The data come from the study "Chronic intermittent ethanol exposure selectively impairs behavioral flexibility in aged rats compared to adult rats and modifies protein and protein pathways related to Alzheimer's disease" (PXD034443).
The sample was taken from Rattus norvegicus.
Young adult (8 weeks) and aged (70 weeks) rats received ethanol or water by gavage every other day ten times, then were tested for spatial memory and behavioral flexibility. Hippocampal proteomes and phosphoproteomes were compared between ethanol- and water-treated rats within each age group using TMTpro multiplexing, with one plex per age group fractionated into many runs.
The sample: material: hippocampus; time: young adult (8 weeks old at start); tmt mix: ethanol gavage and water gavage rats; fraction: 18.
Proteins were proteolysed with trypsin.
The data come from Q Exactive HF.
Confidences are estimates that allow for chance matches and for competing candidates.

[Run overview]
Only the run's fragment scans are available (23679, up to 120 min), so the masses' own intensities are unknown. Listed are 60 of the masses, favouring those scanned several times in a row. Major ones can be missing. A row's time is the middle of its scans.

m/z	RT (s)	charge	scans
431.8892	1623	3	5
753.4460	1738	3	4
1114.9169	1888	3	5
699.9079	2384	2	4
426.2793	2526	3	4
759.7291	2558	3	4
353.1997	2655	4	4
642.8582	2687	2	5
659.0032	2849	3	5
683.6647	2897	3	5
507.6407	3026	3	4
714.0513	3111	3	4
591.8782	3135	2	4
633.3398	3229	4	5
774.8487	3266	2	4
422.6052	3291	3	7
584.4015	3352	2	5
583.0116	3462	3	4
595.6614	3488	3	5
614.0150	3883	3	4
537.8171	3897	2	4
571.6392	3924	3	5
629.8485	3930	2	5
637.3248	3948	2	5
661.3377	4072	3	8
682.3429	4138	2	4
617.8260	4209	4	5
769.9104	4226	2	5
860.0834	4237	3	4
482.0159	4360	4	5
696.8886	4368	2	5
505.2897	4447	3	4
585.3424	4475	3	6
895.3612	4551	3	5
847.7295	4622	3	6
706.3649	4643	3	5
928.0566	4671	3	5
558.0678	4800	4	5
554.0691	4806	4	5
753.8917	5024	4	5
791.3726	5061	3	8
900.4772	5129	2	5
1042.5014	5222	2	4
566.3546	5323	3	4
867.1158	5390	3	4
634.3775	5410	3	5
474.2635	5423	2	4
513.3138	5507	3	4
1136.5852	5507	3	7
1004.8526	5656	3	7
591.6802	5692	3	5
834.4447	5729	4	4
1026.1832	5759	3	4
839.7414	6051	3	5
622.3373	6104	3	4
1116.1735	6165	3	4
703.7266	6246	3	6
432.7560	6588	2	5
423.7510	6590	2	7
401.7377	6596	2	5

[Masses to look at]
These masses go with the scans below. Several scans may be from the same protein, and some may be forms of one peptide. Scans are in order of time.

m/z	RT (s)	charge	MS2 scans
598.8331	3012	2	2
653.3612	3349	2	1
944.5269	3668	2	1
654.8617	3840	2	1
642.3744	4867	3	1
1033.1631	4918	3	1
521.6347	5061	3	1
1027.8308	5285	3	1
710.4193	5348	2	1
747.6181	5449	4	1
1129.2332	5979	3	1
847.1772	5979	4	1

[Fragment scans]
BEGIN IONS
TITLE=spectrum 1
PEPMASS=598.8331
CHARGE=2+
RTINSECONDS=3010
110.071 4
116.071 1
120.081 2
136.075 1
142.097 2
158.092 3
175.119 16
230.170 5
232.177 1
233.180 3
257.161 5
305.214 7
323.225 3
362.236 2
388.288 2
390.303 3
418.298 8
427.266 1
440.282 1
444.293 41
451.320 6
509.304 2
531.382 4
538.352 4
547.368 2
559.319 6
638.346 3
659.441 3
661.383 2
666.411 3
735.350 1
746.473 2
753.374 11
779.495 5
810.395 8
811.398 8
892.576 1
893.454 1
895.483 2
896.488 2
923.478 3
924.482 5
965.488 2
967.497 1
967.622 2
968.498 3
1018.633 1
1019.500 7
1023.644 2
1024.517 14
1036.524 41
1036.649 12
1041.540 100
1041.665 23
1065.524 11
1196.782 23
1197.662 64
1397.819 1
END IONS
Peak identities:
y1 +R 175.12
y4 +GIV 444.29
y5 +D 559.32
b1 +[+304.2071]-G 362.24
b2 +F 509.30
b3 +E 638.35
b4 +D 753.37
b5 +G 810.40
b6 +I 923.48
y1-NH3 158.09
y2-NH3 257.16
y4-NH3 427.27
a6 895.48
imm(F) 120.08
intact tag 305.21
Hits: {"[+304.2071]-GFEDGIVR": "99%"}

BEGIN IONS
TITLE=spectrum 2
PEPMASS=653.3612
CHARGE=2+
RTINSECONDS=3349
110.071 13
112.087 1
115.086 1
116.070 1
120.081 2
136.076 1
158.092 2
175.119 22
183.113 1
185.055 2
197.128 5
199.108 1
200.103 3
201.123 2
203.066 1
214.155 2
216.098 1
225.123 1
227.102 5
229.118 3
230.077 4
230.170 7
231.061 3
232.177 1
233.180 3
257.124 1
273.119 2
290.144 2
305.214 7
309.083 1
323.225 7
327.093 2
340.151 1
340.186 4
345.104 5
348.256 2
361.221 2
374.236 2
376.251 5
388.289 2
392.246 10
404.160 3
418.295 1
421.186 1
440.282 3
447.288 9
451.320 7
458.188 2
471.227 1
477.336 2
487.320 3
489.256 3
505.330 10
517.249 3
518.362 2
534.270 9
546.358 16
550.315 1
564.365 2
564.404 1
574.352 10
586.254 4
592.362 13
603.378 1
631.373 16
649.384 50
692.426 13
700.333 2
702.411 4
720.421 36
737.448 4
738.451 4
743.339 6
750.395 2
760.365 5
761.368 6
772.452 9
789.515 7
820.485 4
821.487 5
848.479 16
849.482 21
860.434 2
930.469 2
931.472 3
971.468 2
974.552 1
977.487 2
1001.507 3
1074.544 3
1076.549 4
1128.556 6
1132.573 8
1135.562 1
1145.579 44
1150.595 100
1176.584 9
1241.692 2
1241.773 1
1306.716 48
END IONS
Peak identities:
y1 +R 175.12
y2 +D 290.14
y3 +M 421.19
y4 +I 534.27
y6 +PE 760.37
y8 +AV 930.47
b1 +[+304.2071]-A 376.25
b2 +A 447.29
b3 +V 546.36
b5 +PE 772.45
y1-NH3 158.09
y2-NH3 273.12
y3-NH3 404.16
y4-NH3 517.25
y6-NH3 743.34
a1 348.26
a3 518.36
imm(R-NH3) 112.09
intact tag 305.21
Hits: {"[+304.2071]-AAVPEIMDR": "90%"}

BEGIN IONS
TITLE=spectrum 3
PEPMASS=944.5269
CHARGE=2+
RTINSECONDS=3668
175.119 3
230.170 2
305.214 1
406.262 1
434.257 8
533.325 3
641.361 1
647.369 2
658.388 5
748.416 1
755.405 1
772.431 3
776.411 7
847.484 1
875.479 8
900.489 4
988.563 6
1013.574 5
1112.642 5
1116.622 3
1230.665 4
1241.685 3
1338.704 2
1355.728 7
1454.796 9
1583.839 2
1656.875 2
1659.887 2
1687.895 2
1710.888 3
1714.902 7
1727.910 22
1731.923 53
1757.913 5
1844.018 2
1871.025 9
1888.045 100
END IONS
Peak identities:
y1 +R 175.12
y6 658.39
y7 +N 772.43
y8 +Q 900.49
y9 +I 1013.57
y10 +V 1112.64
y11 +E 1241.69
y12 +N 1355.73
y13 +V 1454.80
b1 +[+304.2071]-E 434.26
b2 +V 533.33
b3 +N 647.37
b4 +E 776.41
b5 +V 875.48
b6 +I 988.56
b7 +Q 1116.62
b8 +N 1230.67
y6-NH3 641.36
y7-NH3 755.41
y12-NH3 1338.70
a1 406.26
a4 748.42
a5 847.48
precursor 1888.05
intact tag 305.21
Hits: {"[+304.2071]-EVNEVIQNPATITR": "99%"}

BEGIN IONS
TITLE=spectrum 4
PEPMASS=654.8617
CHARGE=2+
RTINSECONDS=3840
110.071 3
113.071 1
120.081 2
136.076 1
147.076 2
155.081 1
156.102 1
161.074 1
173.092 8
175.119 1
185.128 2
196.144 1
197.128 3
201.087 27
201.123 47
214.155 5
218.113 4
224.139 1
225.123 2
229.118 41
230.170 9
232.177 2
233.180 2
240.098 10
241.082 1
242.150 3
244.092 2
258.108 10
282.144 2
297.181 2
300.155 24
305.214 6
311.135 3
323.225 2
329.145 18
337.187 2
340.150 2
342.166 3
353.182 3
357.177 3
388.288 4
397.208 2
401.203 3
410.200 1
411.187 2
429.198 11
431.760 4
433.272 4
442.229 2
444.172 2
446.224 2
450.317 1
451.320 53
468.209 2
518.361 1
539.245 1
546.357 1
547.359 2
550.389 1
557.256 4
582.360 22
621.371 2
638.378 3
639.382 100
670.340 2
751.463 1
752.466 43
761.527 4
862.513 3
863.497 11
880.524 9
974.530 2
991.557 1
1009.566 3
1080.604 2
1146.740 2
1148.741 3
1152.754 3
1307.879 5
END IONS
Peak identities:
y1 +K[+304.2071] 451.32
y2 +M 582.36
y3 +G 639.38
y4 +L 752.47
y5 +Q 880.52
y6 +E 1009.57
y7 +A 1080.60
b2 +DI 229.12
b3 +A 300.16
b4 +E 429.20
b5 +Q 557.26
b6 +L 670.34
y3-H2O 621.37
y5-NH3 863.50
y6-H2O 991.56
b3-H2O 282.14
b4-H2O 411.19
b5-H2O 539.25
a2 201.12
a4 401.20
int(AE-CO) 173.09
int(IA) 185.13
int(AE) 201.09
int(QL-CO) 214.16
int(EQ-H2O) 240.10
int(QL) 242.15
int(EQ) 258.11
int(AEQ-H2O) 311.14
int(AEQ) 329.15
int(IAEQ) 442.23
intact tag 305.21
Hits: {"DIAEQLGMK[+304.2071]": "99%"}

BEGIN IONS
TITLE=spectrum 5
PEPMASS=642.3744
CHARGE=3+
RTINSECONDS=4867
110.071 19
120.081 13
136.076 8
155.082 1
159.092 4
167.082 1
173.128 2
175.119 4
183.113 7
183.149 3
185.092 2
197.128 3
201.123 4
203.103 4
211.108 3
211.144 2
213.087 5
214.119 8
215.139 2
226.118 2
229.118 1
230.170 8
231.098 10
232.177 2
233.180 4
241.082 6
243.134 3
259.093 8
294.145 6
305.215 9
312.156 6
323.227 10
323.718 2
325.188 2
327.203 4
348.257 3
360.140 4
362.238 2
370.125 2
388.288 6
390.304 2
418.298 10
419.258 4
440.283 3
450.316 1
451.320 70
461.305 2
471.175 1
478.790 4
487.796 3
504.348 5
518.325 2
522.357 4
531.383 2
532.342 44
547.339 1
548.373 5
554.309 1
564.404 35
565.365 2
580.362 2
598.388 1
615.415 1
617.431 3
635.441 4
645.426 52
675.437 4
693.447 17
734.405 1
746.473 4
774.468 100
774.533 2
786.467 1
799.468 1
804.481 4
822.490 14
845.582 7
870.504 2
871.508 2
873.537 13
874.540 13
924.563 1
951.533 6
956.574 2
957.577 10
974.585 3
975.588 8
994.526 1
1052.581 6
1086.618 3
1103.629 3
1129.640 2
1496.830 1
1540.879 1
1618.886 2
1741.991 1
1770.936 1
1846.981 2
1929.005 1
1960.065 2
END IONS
Peak identities:
y1 +K[+304.2071] 451.32
y2 +L 564.40
y3 +E 693.45
y4 +E 822.49
y5 +E 951.53
y6 +T 1052.58
b1 +[+304.2071]-G 362.24
b2 +G 419.26
b3 +L 532.34
b4 +I 645.43
b5 +E 774.47
b6 +V 873.54
b7 +T 974.59
b8 +E 1103.63
y3-H2O 675.44
y4-H2O 804.48
b7-H2O 956.57
a3 504.35
a4 617.43
a5 746.47
int(VT-CO) 173.13
int(VT-H2O) 183.11
int(VT) 201.12
int(TE-CO) 203.10
int(EV-H2O) 211.11
int(TE-H2O) 213.09
int(IE-CO) 215.14
int(EV) 229.12
int(TE) 231.10
int(EE-H2O) 241.08
int(IE) 243.13
int(EE) 259.09
int(TEE) 360.14
intact tag 305.22
b6 iso1 874.54
Hits: {"[+304.2071]-GGLIEVTEEELK[+304.2071]": "99%"}

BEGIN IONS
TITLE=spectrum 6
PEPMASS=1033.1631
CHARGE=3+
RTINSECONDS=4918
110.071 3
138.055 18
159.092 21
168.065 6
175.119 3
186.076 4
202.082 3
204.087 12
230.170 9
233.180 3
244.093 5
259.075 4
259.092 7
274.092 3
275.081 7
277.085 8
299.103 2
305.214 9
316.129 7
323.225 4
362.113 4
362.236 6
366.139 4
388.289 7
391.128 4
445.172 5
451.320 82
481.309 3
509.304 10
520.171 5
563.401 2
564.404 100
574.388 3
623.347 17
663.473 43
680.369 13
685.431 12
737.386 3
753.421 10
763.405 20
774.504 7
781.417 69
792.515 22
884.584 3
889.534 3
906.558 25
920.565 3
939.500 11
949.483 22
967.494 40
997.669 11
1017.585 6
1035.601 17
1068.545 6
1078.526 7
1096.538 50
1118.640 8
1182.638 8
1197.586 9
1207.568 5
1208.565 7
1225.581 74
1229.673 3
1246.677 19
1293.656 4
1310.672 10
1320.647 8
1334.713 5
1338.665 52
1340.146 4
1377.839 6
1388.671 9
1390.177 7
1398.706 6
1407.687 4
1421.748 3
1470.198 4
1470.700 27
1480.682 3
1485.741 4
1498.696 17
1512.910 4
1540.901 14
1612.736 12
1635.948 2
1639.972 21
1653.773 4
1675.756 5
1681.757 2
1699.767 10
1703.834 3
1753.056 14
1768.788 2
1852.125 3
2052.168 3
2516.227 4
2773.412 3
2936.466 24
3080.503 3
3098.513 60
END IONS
Peak identities:
y1 +K[+304.2071] 451.32
y2 +L 564.40
y3 +V 663.47
y4 +E 792.52
y5 +N 906.56
y6 +E 1035.60
y7 +M[+15.9949] 1182.64
y9 +SE 1398.71
y10 +S 1485.74
b1 +[+304.2071]-G 362.24
b2 +F 509.30
b3 +N 623.35
b4 +G 680.37
b5 +T 781.42
b6 +W 967.49
b7 +E 1096.54
b8 +E 1225.58
b9 +L 1338.67
b10 +C[+57.0215] 1498.70
b11 +N 1612.74
b12 +S 1699.77
y4-H2O 774.50
y5-NH3 889.53
y6-H2O 1017.59
y7-CH4SO 1118.64
y8-H2O 1293.66
y9-CH4SO 1334.71
y10-CH4SO 1421.75
b5-H2O 763.41
b6-H2O 949.48
b7-H2O 1078.53
b8-H2O 1207.57
b8-NH3 1208.57
b9-H2O 1320.65
b10-H2O 1480.68
b12-H2O 1681.76
b13-H2O 1768.79
a2 481.31
a5 753.42
a6 939.50
a7 1068.55
a8 1197.59
a9 1310.67
a10 1470.70
int(NS) 202.08
int(EN) 244.09
int(EM[+15.9949]-H2O) 259.08
int(EE) 259.09
int(C[+57.0215]N) 275.08
int(EM[+15.9949]) 277.09
int(WE) 316.13
int(C[+57.0215]NS) 362.11
int(M[+15.9949]EN) 391.13
int(WEE) 445.17
int(EM[+15.9949]EN) 520.17
imm(W) 159.09
intact tag 305.21
Hits: {"[+304.2071]-GFNGTWEELC[+57.0215]NSSEM[+15.9949]ENEVLK[+304.2071]": "99%"}

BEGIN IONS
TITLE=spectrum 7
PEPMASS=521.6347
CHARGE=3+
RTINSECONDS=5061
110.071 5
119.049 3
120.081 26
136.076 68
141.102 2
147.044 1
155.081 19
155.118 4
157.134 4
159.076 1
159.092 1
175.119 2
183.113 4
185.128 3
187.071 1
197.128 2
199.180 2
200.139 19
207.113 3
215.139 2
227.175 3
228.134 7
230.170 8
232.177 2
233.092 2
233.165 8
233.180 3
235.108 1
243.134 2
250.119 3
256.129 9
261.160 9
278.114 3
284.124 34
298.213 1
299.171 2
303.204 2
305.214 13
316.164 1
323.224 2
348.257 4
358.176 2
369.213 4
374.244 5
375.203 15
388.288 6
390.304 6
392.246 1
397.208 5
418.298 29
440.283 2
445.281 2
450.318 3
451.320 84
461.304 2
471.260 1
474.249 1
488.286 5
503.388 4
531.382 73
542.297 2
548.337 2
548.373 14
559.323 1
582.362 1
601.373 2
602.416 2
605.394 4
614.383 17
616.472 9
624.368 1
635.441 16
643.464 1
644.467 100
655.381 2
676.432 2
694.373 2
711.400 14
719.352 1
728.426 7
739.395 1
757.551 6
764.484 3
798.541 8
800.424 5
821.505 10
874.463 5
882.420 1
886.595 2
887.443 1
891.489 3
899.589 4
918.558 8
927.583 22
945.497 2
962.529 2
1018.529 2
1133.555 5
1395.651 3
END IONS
Peak identities:
y1 +K[+304.2071] 451.32
y2 +Y 614.38
y3 +N 728.43
y4 +Y 891.49
y5 +A 962.53
b2 +NL 228.13
b3 +F 375.20
b4 +I 488.29
b5 +L 601.37
y3-NH3 711.40
y4-NH3 874.46
y5-NH3 945.50
b3-NH3 358.18
b4-NH3 471.26
b6-NH3 655.38
a2 200.14
int(ILA) 298.21
int(LFI) 374.24
int(FILA) 445.28
imm(F) 120.08
imm(Y) 136.08
intact tag 305.21
Hits: {"NLFILAYNYK[+304.2071]": "99%"}

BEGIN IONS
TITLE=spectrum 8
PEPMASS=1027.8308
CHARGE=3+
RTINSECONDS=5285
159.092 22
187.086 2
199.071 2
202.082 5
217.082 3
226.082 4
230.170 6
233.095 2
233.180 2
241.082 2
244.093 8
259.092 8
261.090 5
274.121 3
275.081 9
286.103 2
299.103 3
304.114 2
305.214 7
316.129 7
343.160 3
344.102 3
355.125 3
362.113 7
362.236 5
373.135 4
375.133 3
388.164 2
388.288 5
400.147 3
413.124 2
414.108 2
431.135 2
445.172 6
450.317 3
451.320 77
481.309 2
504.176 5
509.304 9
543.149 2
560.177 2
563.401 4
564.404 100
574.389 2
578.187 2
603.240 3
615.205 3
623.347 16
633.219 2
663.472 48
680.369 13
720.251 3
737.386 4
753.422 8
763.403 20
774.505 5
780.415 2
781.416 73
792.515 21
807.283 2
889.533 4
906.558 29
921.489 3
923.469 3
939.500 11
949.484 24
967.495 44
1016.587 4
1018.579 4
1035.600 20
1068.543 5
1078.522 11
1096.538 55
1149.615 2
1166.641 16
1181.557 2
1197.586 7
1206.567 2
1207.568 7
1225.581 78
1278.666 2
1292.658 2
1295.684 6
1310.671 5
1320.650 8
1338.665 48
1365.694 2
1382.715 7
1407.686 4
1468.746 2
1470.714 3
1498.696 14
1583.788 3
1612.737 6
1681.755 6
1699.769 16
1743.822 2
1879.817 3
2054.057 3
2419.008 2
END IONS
Against scan 6, the neutral mass is about 16.00 Da lighter. Recurring here: that scan's b11, b12, y1, y2, y3, y4, y5 and y6. Moved by the same mass: scan 6's y7 to 1166.64, y9 to 1382.72.
Peak identities:
y1 +K[+304.2071] 451.32
y2 +L 564.40
y3 +V 663.47
y4 +E 792.52
y5 +N 906.56
y6 +E 1035.60
y7 +M 1166.64
y8 +E 1295.68
y9 +S 1382.72
y11 +NS 1583.79
y12 +C[+57.0215] 1743.82
b1 +[+304.2071]-G 362.24
b2 +F 509.30
b3 +N 623.35
b4 +G 680.37
b5 +T 781.42
b6 +W 967.50
b7 +E 1096.54
b8 +E 1225.58
b9 +L 1338.67
b10 +C[+57.0215] 1498.70
b11 +N 1612.74
b12 +S 1699.77
b18 2419.01
y4-H2O 774.51
y5-NH3 889.53
y6-NH3 1018.58
y7-NH3 1149.62
y8-NH3 1278.67
y9-NH3 1365.69
b5-H2O 763.40
b6-H2O 949.48
b7-H2O 1078.52
b8-H2O 1207.57
b9-H2O 1320.65
b12-H2O 1681.76
a2 481.31
a5 753.42
a6 939.50
a7 1068.54
a8 1197.59
a9 1310.67
int(SE-H2O) 199.07
int(NS) 202.08
int(SE) 217.08
int(EN-H2O) 226.08
int(EM-CO) 233.10
int(EE-H2O) 241.08
int(EN) 244.09
int(EE) 259.09
int(EM) 261.09
int(LC[+57.0215]) 274.12
int(C[+57.0215]N) 275.08
int(SSE-H2O) 286.10
int(SSE) 304.11
int(WE) 316.13
int(NEV) 343.16
int(C[+57.0215]NS-H2O) 344.10
int(ENE-H2O) 355.13
int(C[+57.0215]NS) 362.11
int(ENE) 373.14
int(MEN) 375.13
int(LC[+57.0215]N) 388.16
int(WEE) 445.17
int(EMEN) 504.18
imm(W) 159.09
intact tag 305.21
Hits: {"[+304.2071]-GFNGTWEELC[+57.0215]NSSEMENEVLK[+304.2071]": "99%"}

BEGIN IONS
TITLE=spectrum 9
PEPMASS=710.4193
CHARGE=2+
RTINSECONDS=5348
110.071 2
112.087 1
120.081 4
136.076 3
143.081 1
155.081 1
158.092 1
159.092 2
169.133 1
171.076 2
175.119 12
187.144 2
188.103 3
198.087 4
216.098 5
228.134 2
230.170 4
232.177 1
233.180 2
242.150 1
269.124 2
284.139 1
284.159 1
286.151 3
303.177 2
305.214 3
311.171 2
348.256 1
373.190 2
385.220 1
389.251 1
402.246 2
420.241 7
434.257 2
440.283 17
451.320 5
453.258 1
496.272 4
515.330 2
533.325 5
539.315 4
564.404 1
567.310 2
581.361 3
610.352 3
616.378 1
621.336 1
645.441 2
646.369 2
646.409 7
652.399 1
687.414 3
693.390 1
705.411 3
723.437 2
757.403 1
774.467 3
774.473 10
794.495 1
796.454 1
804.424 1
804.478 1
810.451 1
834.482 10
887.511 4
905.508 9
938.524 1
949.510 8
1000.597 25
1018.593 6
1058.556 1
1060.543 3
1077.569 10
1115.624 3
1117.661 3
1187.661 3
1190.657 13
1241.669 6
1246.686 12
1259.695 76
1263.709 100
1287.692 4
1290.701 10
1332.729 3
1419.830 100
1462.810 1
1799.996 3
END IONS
Peak identities:
y1 +R 175.12
y2 +Q 303.18
y3 +V 402.25
y4 +L 515.33
y5 +M 646.37
y7 +IQ 887.51
y8 +L 1000.60
b1 +[+304.2071]-D 420.24
b2 +L 533.33
b3 +I 646.41
b4 +Q 774.47
b5 +M 905.51
b6 +L 1018.59
b7 +V 1117.66
y1-NH3 158.09
y2-NH3 286.15
y3-NH3 385.22
y6-NH3 757.40
precursor 1419.83
imm(R-NH3) 112.09
intact tag 305.21
Hits: {"[+304.2071]-DLIQMLVQR": "99%"}
Probable second peptide in the scan: [+304.2071]-NTIYAALQDFAQVTLR/3 at m/z 710.06, with y3 389.25, y5 616.38, y6 687.41, b4 796.45, y7 834.48, b6 938.52, y8 949.51, y9 1077.57, y10 1190.66, y12 1332.73

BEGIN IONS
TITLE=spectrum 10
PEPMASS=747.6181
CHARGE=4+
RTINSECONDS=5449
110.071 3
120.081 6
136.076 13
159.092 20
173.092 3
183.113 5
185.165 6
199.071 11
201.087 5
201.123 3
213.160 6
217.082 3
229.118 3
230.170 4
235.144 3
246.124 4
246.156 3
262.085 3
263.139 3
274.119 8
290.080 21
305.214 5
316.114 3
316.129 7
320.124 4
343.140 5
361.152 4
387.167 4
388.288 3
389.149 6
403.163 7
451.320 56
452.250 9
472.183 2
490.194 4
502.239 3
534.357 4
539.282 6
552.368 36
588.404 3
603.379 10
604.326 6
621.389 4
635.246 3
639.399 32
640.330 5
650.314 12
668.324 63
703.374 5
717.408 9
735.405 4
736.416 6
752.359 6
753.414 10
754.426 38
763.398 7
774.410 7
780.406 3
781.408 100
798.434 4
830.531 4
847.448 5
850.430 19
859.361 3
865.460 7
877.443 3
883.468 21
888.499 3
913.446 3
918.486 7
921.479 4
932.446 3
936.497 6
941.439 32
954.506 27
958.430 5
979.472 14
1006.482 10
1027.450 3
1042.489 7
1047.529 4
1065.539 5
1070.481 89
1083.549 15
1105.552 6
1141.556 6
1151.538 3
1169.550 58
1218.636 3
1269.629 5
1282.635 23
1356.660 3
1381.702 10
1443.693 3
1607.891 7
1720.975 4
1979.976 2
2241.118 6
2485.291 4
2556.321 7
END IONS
Peak identities:
y1 +K[+304.2071] 451.32
y2 +T 552.37
y3 +S 639.40
y4 +D 754.43
y5 +E 883.47
y6 +A 954.51
y7 +E 1083.55
y8 +W 1269.63
y9 +S 1356.66
y10 +S 1443.69
b1 +[+304.2071]-M[+15.9949] 452.25
b2 +S 539.28
b3 +E 668.32
b4 +I 781.41
b5 +C[+57.0215] 941.44
b6 +E 1070.48
b7 +V 1169.55
b8 +L 1282.64
b9 +V 1381.70
y2-H2O 534.36
y3-H2O 621.39
y4-H2O 736.42
y5-H2O 865.46
y6-H2O 936.50
y7-H2O 1065.54
b3-CH4SO 604.33
b3-H2O 650.31
b4-CH4SO 717.41
b4-H2O 763.40
b5-CH4SO 877.44
b6-CH4SO 1006.48
b7-CH4SO 1105.55
b7-H2O 1151.54
b8-CH4SO 1218.64
a3 640.33
a4 753.41
a5 913.45
a6 1042.49
a7 1141.56
int(EA-CO) 173.09
int(VL-CO) 185.17
int(SE-H2O) 199.07
int(EA) 201.09
int(EV-CO) 201.12
int(VL) 213.16
int(SE) 217.08
int(EV) 229.12
int(VY-CO) 235.14
int(SW-CO) 246.12
int(C[+57.0215]E-CO) 262.09
int(VY) 263.14
int(SW) 274.12
int(C[+57.0215]E) 290.08
int(AED) 316.11
int(WE) 316.13
int(SSW-H2O) 343.14
int(SSW) 361.15
int(WEA) 387.17
int(C[+57.0215]EV) 389.15
int(EIC[+57.0215]) 403.16
int(SEIC[+57.0215]) 490.19
imm(Y) 136.08
imm(W) 159.09
intact tag 305.21
Hits: {"[+304.2071]-M[+15.9949]SEIC[+57.0215]EVLVYSSWEAEDSTK[+304.2071]": "99%"}

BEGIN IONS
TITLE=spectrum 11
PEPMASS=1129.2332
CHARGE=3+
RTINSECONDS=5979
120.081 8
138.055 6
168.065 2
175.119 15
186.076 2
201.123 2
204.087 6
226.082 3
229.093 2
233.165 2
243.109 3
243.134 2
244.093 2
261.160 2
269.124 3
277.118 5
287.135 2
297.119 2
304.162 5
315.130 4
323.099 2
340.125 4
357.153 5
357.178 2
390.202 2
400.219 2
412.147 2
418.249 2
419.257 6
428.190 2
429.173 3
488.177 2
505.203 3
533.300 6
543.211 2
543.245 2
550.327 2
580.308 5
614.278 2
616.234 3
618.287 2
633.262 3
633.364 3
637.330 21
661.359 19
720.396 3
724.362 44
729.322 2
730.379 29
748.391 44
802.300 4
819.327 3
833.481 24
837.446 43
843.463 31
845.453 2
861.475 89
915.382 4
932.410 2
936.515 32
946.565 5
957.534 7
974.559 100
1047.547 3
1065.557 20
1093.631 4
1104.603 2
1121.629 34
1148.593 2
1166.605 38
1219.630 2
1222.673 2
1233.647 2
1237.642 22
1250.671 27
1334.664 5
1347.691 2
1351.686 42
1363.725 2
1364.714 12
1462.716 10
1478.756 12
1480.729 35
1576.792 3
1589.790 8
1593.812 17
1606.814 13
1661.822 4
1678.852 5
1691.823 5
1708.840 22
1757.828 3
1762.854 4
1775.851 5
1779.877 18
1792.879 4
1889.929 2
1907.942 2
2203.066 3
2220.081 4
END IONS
Peak identities:
y1 +R 175.12
y2 +E 304.16
y4 +YL 580.31
y5 +G 637.33
y6 +S 724.36
y7 +L 837.45
y8 +V 936.52
y9 +E 1065.56
y10 +T 1166.61
y11 +A 1237.64
y12 +N 1351.69
y13 +E 1480.73
y14 +L 1593.81
y15 +D 1708.84
y16 +A 1779.88
y17 +Q 1907.94
b1 +[+304.2071]-N 419.26
b2 +N 533.30
b3 +Q 661.36
b4 +S 748.39
b5 +I 861.48
b6 +I 974.56
b7 +F 1121.63
b8 +E 1250.67
b9 +N 1364.71
b10 +N 1478.76
b11 +Q 1606.81
b13 +AD 1792.88
b17 2220.08
y2-NH3 287.14
y3-NH3 400.22
y9-H2O 1047.55
y10-H2O 1148.59
y11-H2O 1219.63
y12-NH3 1334.66
y13-H2O 1462.72
y14-NH3 1576.79
y15-NH3 1691.82
y16-NH3 1762.85
y17-H2O 1889.93
b4-H2O 730.38
b5-H2O 843.46
b6-NH3 957.53
b7-NH3 1104.60
b8-NH3 1233.65
b9-NH3 1347.69
b11-NH3 1589.79
b13-NH3 1775.85
b17-NH3 2203.07
a3 633.36
a4 720.40
a5 833.48
a6 946.57
a7 1093.63
a8 1222.67
int(SI) 201.12
int(EN-H2O) 226.08
int(NN) 229.09
int(IF-CO) 233.17
int(NQ) 243.11
int(LE) 243.13
int(EN) 244.09
int(IF) 261.16
int(FE) 277.12
int(QAD) 315.13
int(NNQ) 357.15
int(LEN) 357.18
int(IFE) 390.20
int(NNQA) 428.19
int(NQAD) 429.17
int(FENN) 505.20
imm(F) 120.08
Hits: {"[+304.2071]-NNQSIIFENNQADLENATEVLSGYLER": "99%"}

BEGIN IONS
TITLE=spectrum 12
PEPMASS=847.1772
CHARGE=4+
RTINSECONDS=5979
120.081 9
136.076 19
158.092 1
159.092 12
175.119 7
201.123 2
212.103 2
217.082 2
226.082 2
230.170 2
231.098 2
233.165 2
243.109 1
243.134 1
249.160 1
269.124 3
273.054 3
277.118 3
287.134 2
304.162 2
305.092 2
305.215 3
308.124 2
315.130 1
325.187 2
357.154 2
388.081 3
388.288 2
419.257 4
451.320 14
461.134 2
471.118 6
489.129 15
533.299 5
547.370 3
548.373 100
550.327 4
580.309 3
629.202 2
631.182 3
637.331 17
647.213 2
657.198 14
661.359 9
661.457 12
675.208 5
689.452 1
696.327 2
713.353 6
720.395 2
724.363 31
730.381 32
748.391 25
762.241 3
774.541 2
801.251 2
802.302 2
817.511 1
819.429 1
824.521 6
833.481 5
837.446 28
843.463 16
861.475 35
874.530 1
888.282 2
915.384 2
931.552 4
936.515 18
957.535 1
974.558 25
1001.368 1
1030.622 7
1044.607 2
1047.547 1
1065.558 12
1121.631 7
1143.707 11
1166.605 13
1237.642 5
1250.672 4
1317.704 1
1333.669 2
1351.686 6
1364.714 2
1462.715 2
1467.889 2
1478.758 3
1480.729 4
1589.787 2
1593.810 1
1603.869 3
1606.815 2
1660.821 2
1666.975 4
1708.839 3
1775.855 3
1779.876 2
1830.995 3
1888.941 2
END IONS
Same neutral mass as scan 11, at another charge and at about the same time. Shared peaks include that scan's y9, y10, y11, y12, y13, y14, y15 and y16.
Peak identities:
y1 +R 175.12
y2 +E 304.16
y4 +YL 580.31
y5 +G 637.33
y6 +S 724.36
y7 +L 837.45
y8 +V 936.52
y9 +E 1065.56
y10 +T 1166.61
y11 +A 1237.64
y12 +N 1351.69
y13 +E 1480.73
y14 +L 1593.81
y15 +D 1708.84
y16 +A 1779.88
b1 +[+304.2071]-N 419.26
b2 +N 533.30
b3 +Q 661.36
b4 +S 748.39
b5 +I 861.48
b6 +I 974.56
b7 +F 1121.63
b8 +E 1250.67
b9 +N 1364.71
b10 +N 1478.76
b11 +Q 1606.82
y1-NH3 158.09
y2-NH3 287.13
y7-H2O 819.43
y9-H2O 1047.55
y12-H2O 1333.67
y13-H2O 1462.72
b4-H2O 730.38
b5-H2O 843.46
b6-NH3 957.54
b11-NH3 1589.79
b12-NH3 1660.82
b13-NH3 1775.86
b14-NH3 1888.94
a4 720.40
a5 833.48
int(SI) 201.12
int(TE) 231.10
int(NQ) 243.11
int(LE) 243.13
int(FE) 277.12
int(SGY) 308.12
int(QAD) 315.13
int(NNQ) 357.15
imm(F) 120.08
imm(Y) 136.08
intact tag 305.22
Hits: {"[+304.2071]-NNQSIIFENNQADLENATEVLSGYLER": "99%"}

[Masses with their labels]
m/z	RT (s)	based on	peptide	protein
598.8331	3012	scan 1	[+304.2071]-GFEDGIVR	Nfu1
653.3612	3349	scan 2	[+304.2071]-AAVPEIMDR	Acsl3 (or a close relative)
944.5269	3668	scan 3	[+304.2071]-EVNEVIQNPATITR	Arih1
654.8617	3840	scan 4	DIAEQLGMK[+304.2071]	Ndufa10
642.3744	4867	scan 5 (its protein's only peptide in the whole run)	[+304.2071]-GGLIEVTEEELK[+304.2071]	Cyb5r4 (rests on one peptide)
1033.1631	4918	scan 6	[+304.2071]-GFNGTWEELC[+57.0215]NSSEM[+15.9949]ENEVLK[+304.2071]	Acsl3
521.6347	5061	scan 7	NLFILAYNYK[+304.2071]	Acsl3
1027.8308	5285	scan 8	[+304.2071]-GFNGTWEELC[+57.0215]NSSEMENEVLK[+304.2071]	Acsl3
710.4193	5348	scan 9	[+304.2071]-DLIQMLVQR	Top2b
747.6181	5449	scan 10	[+304.2071]-M[+15.9949]SEIC[+57.0215]EVLVYSSWEAEDSTK[+304.2071]	Ndufa10
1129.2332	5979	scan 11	[+304.2071]-NNQSIIFENNQADLENATEVLSGYLER	Arih1
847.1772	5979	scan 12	[+304.2071]-NNQSIIFENNQADLENATEVLSGYLER	Arih1

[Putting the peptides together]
- Scans 2, 6, 7 and 8: 3 peptides of Fatty acid CoA ligase Acsl3 (Acsl3, Q63151). These scans cover residues 381-389, 407-416 and 640-660 of its 720 residues. 1 of the peptides could also come from a close relative.
- Scans 3, 11 and 12: 2 peptides of RBR-type E3 ubiquitin transferase (Arih1, A0A8I5ZSJ6). These scans cover residues 117-130 and 483-509 of its 555 residues.
- Scans 4 and 10: 2 peptides of NADH dehydrogenase [ubiquinone] 1 alpha subcomplex subunit 10, mitochondrial (Ndufa10, Q561S0). These scans cover residues 76-84 and 249-268 of its 355 residues.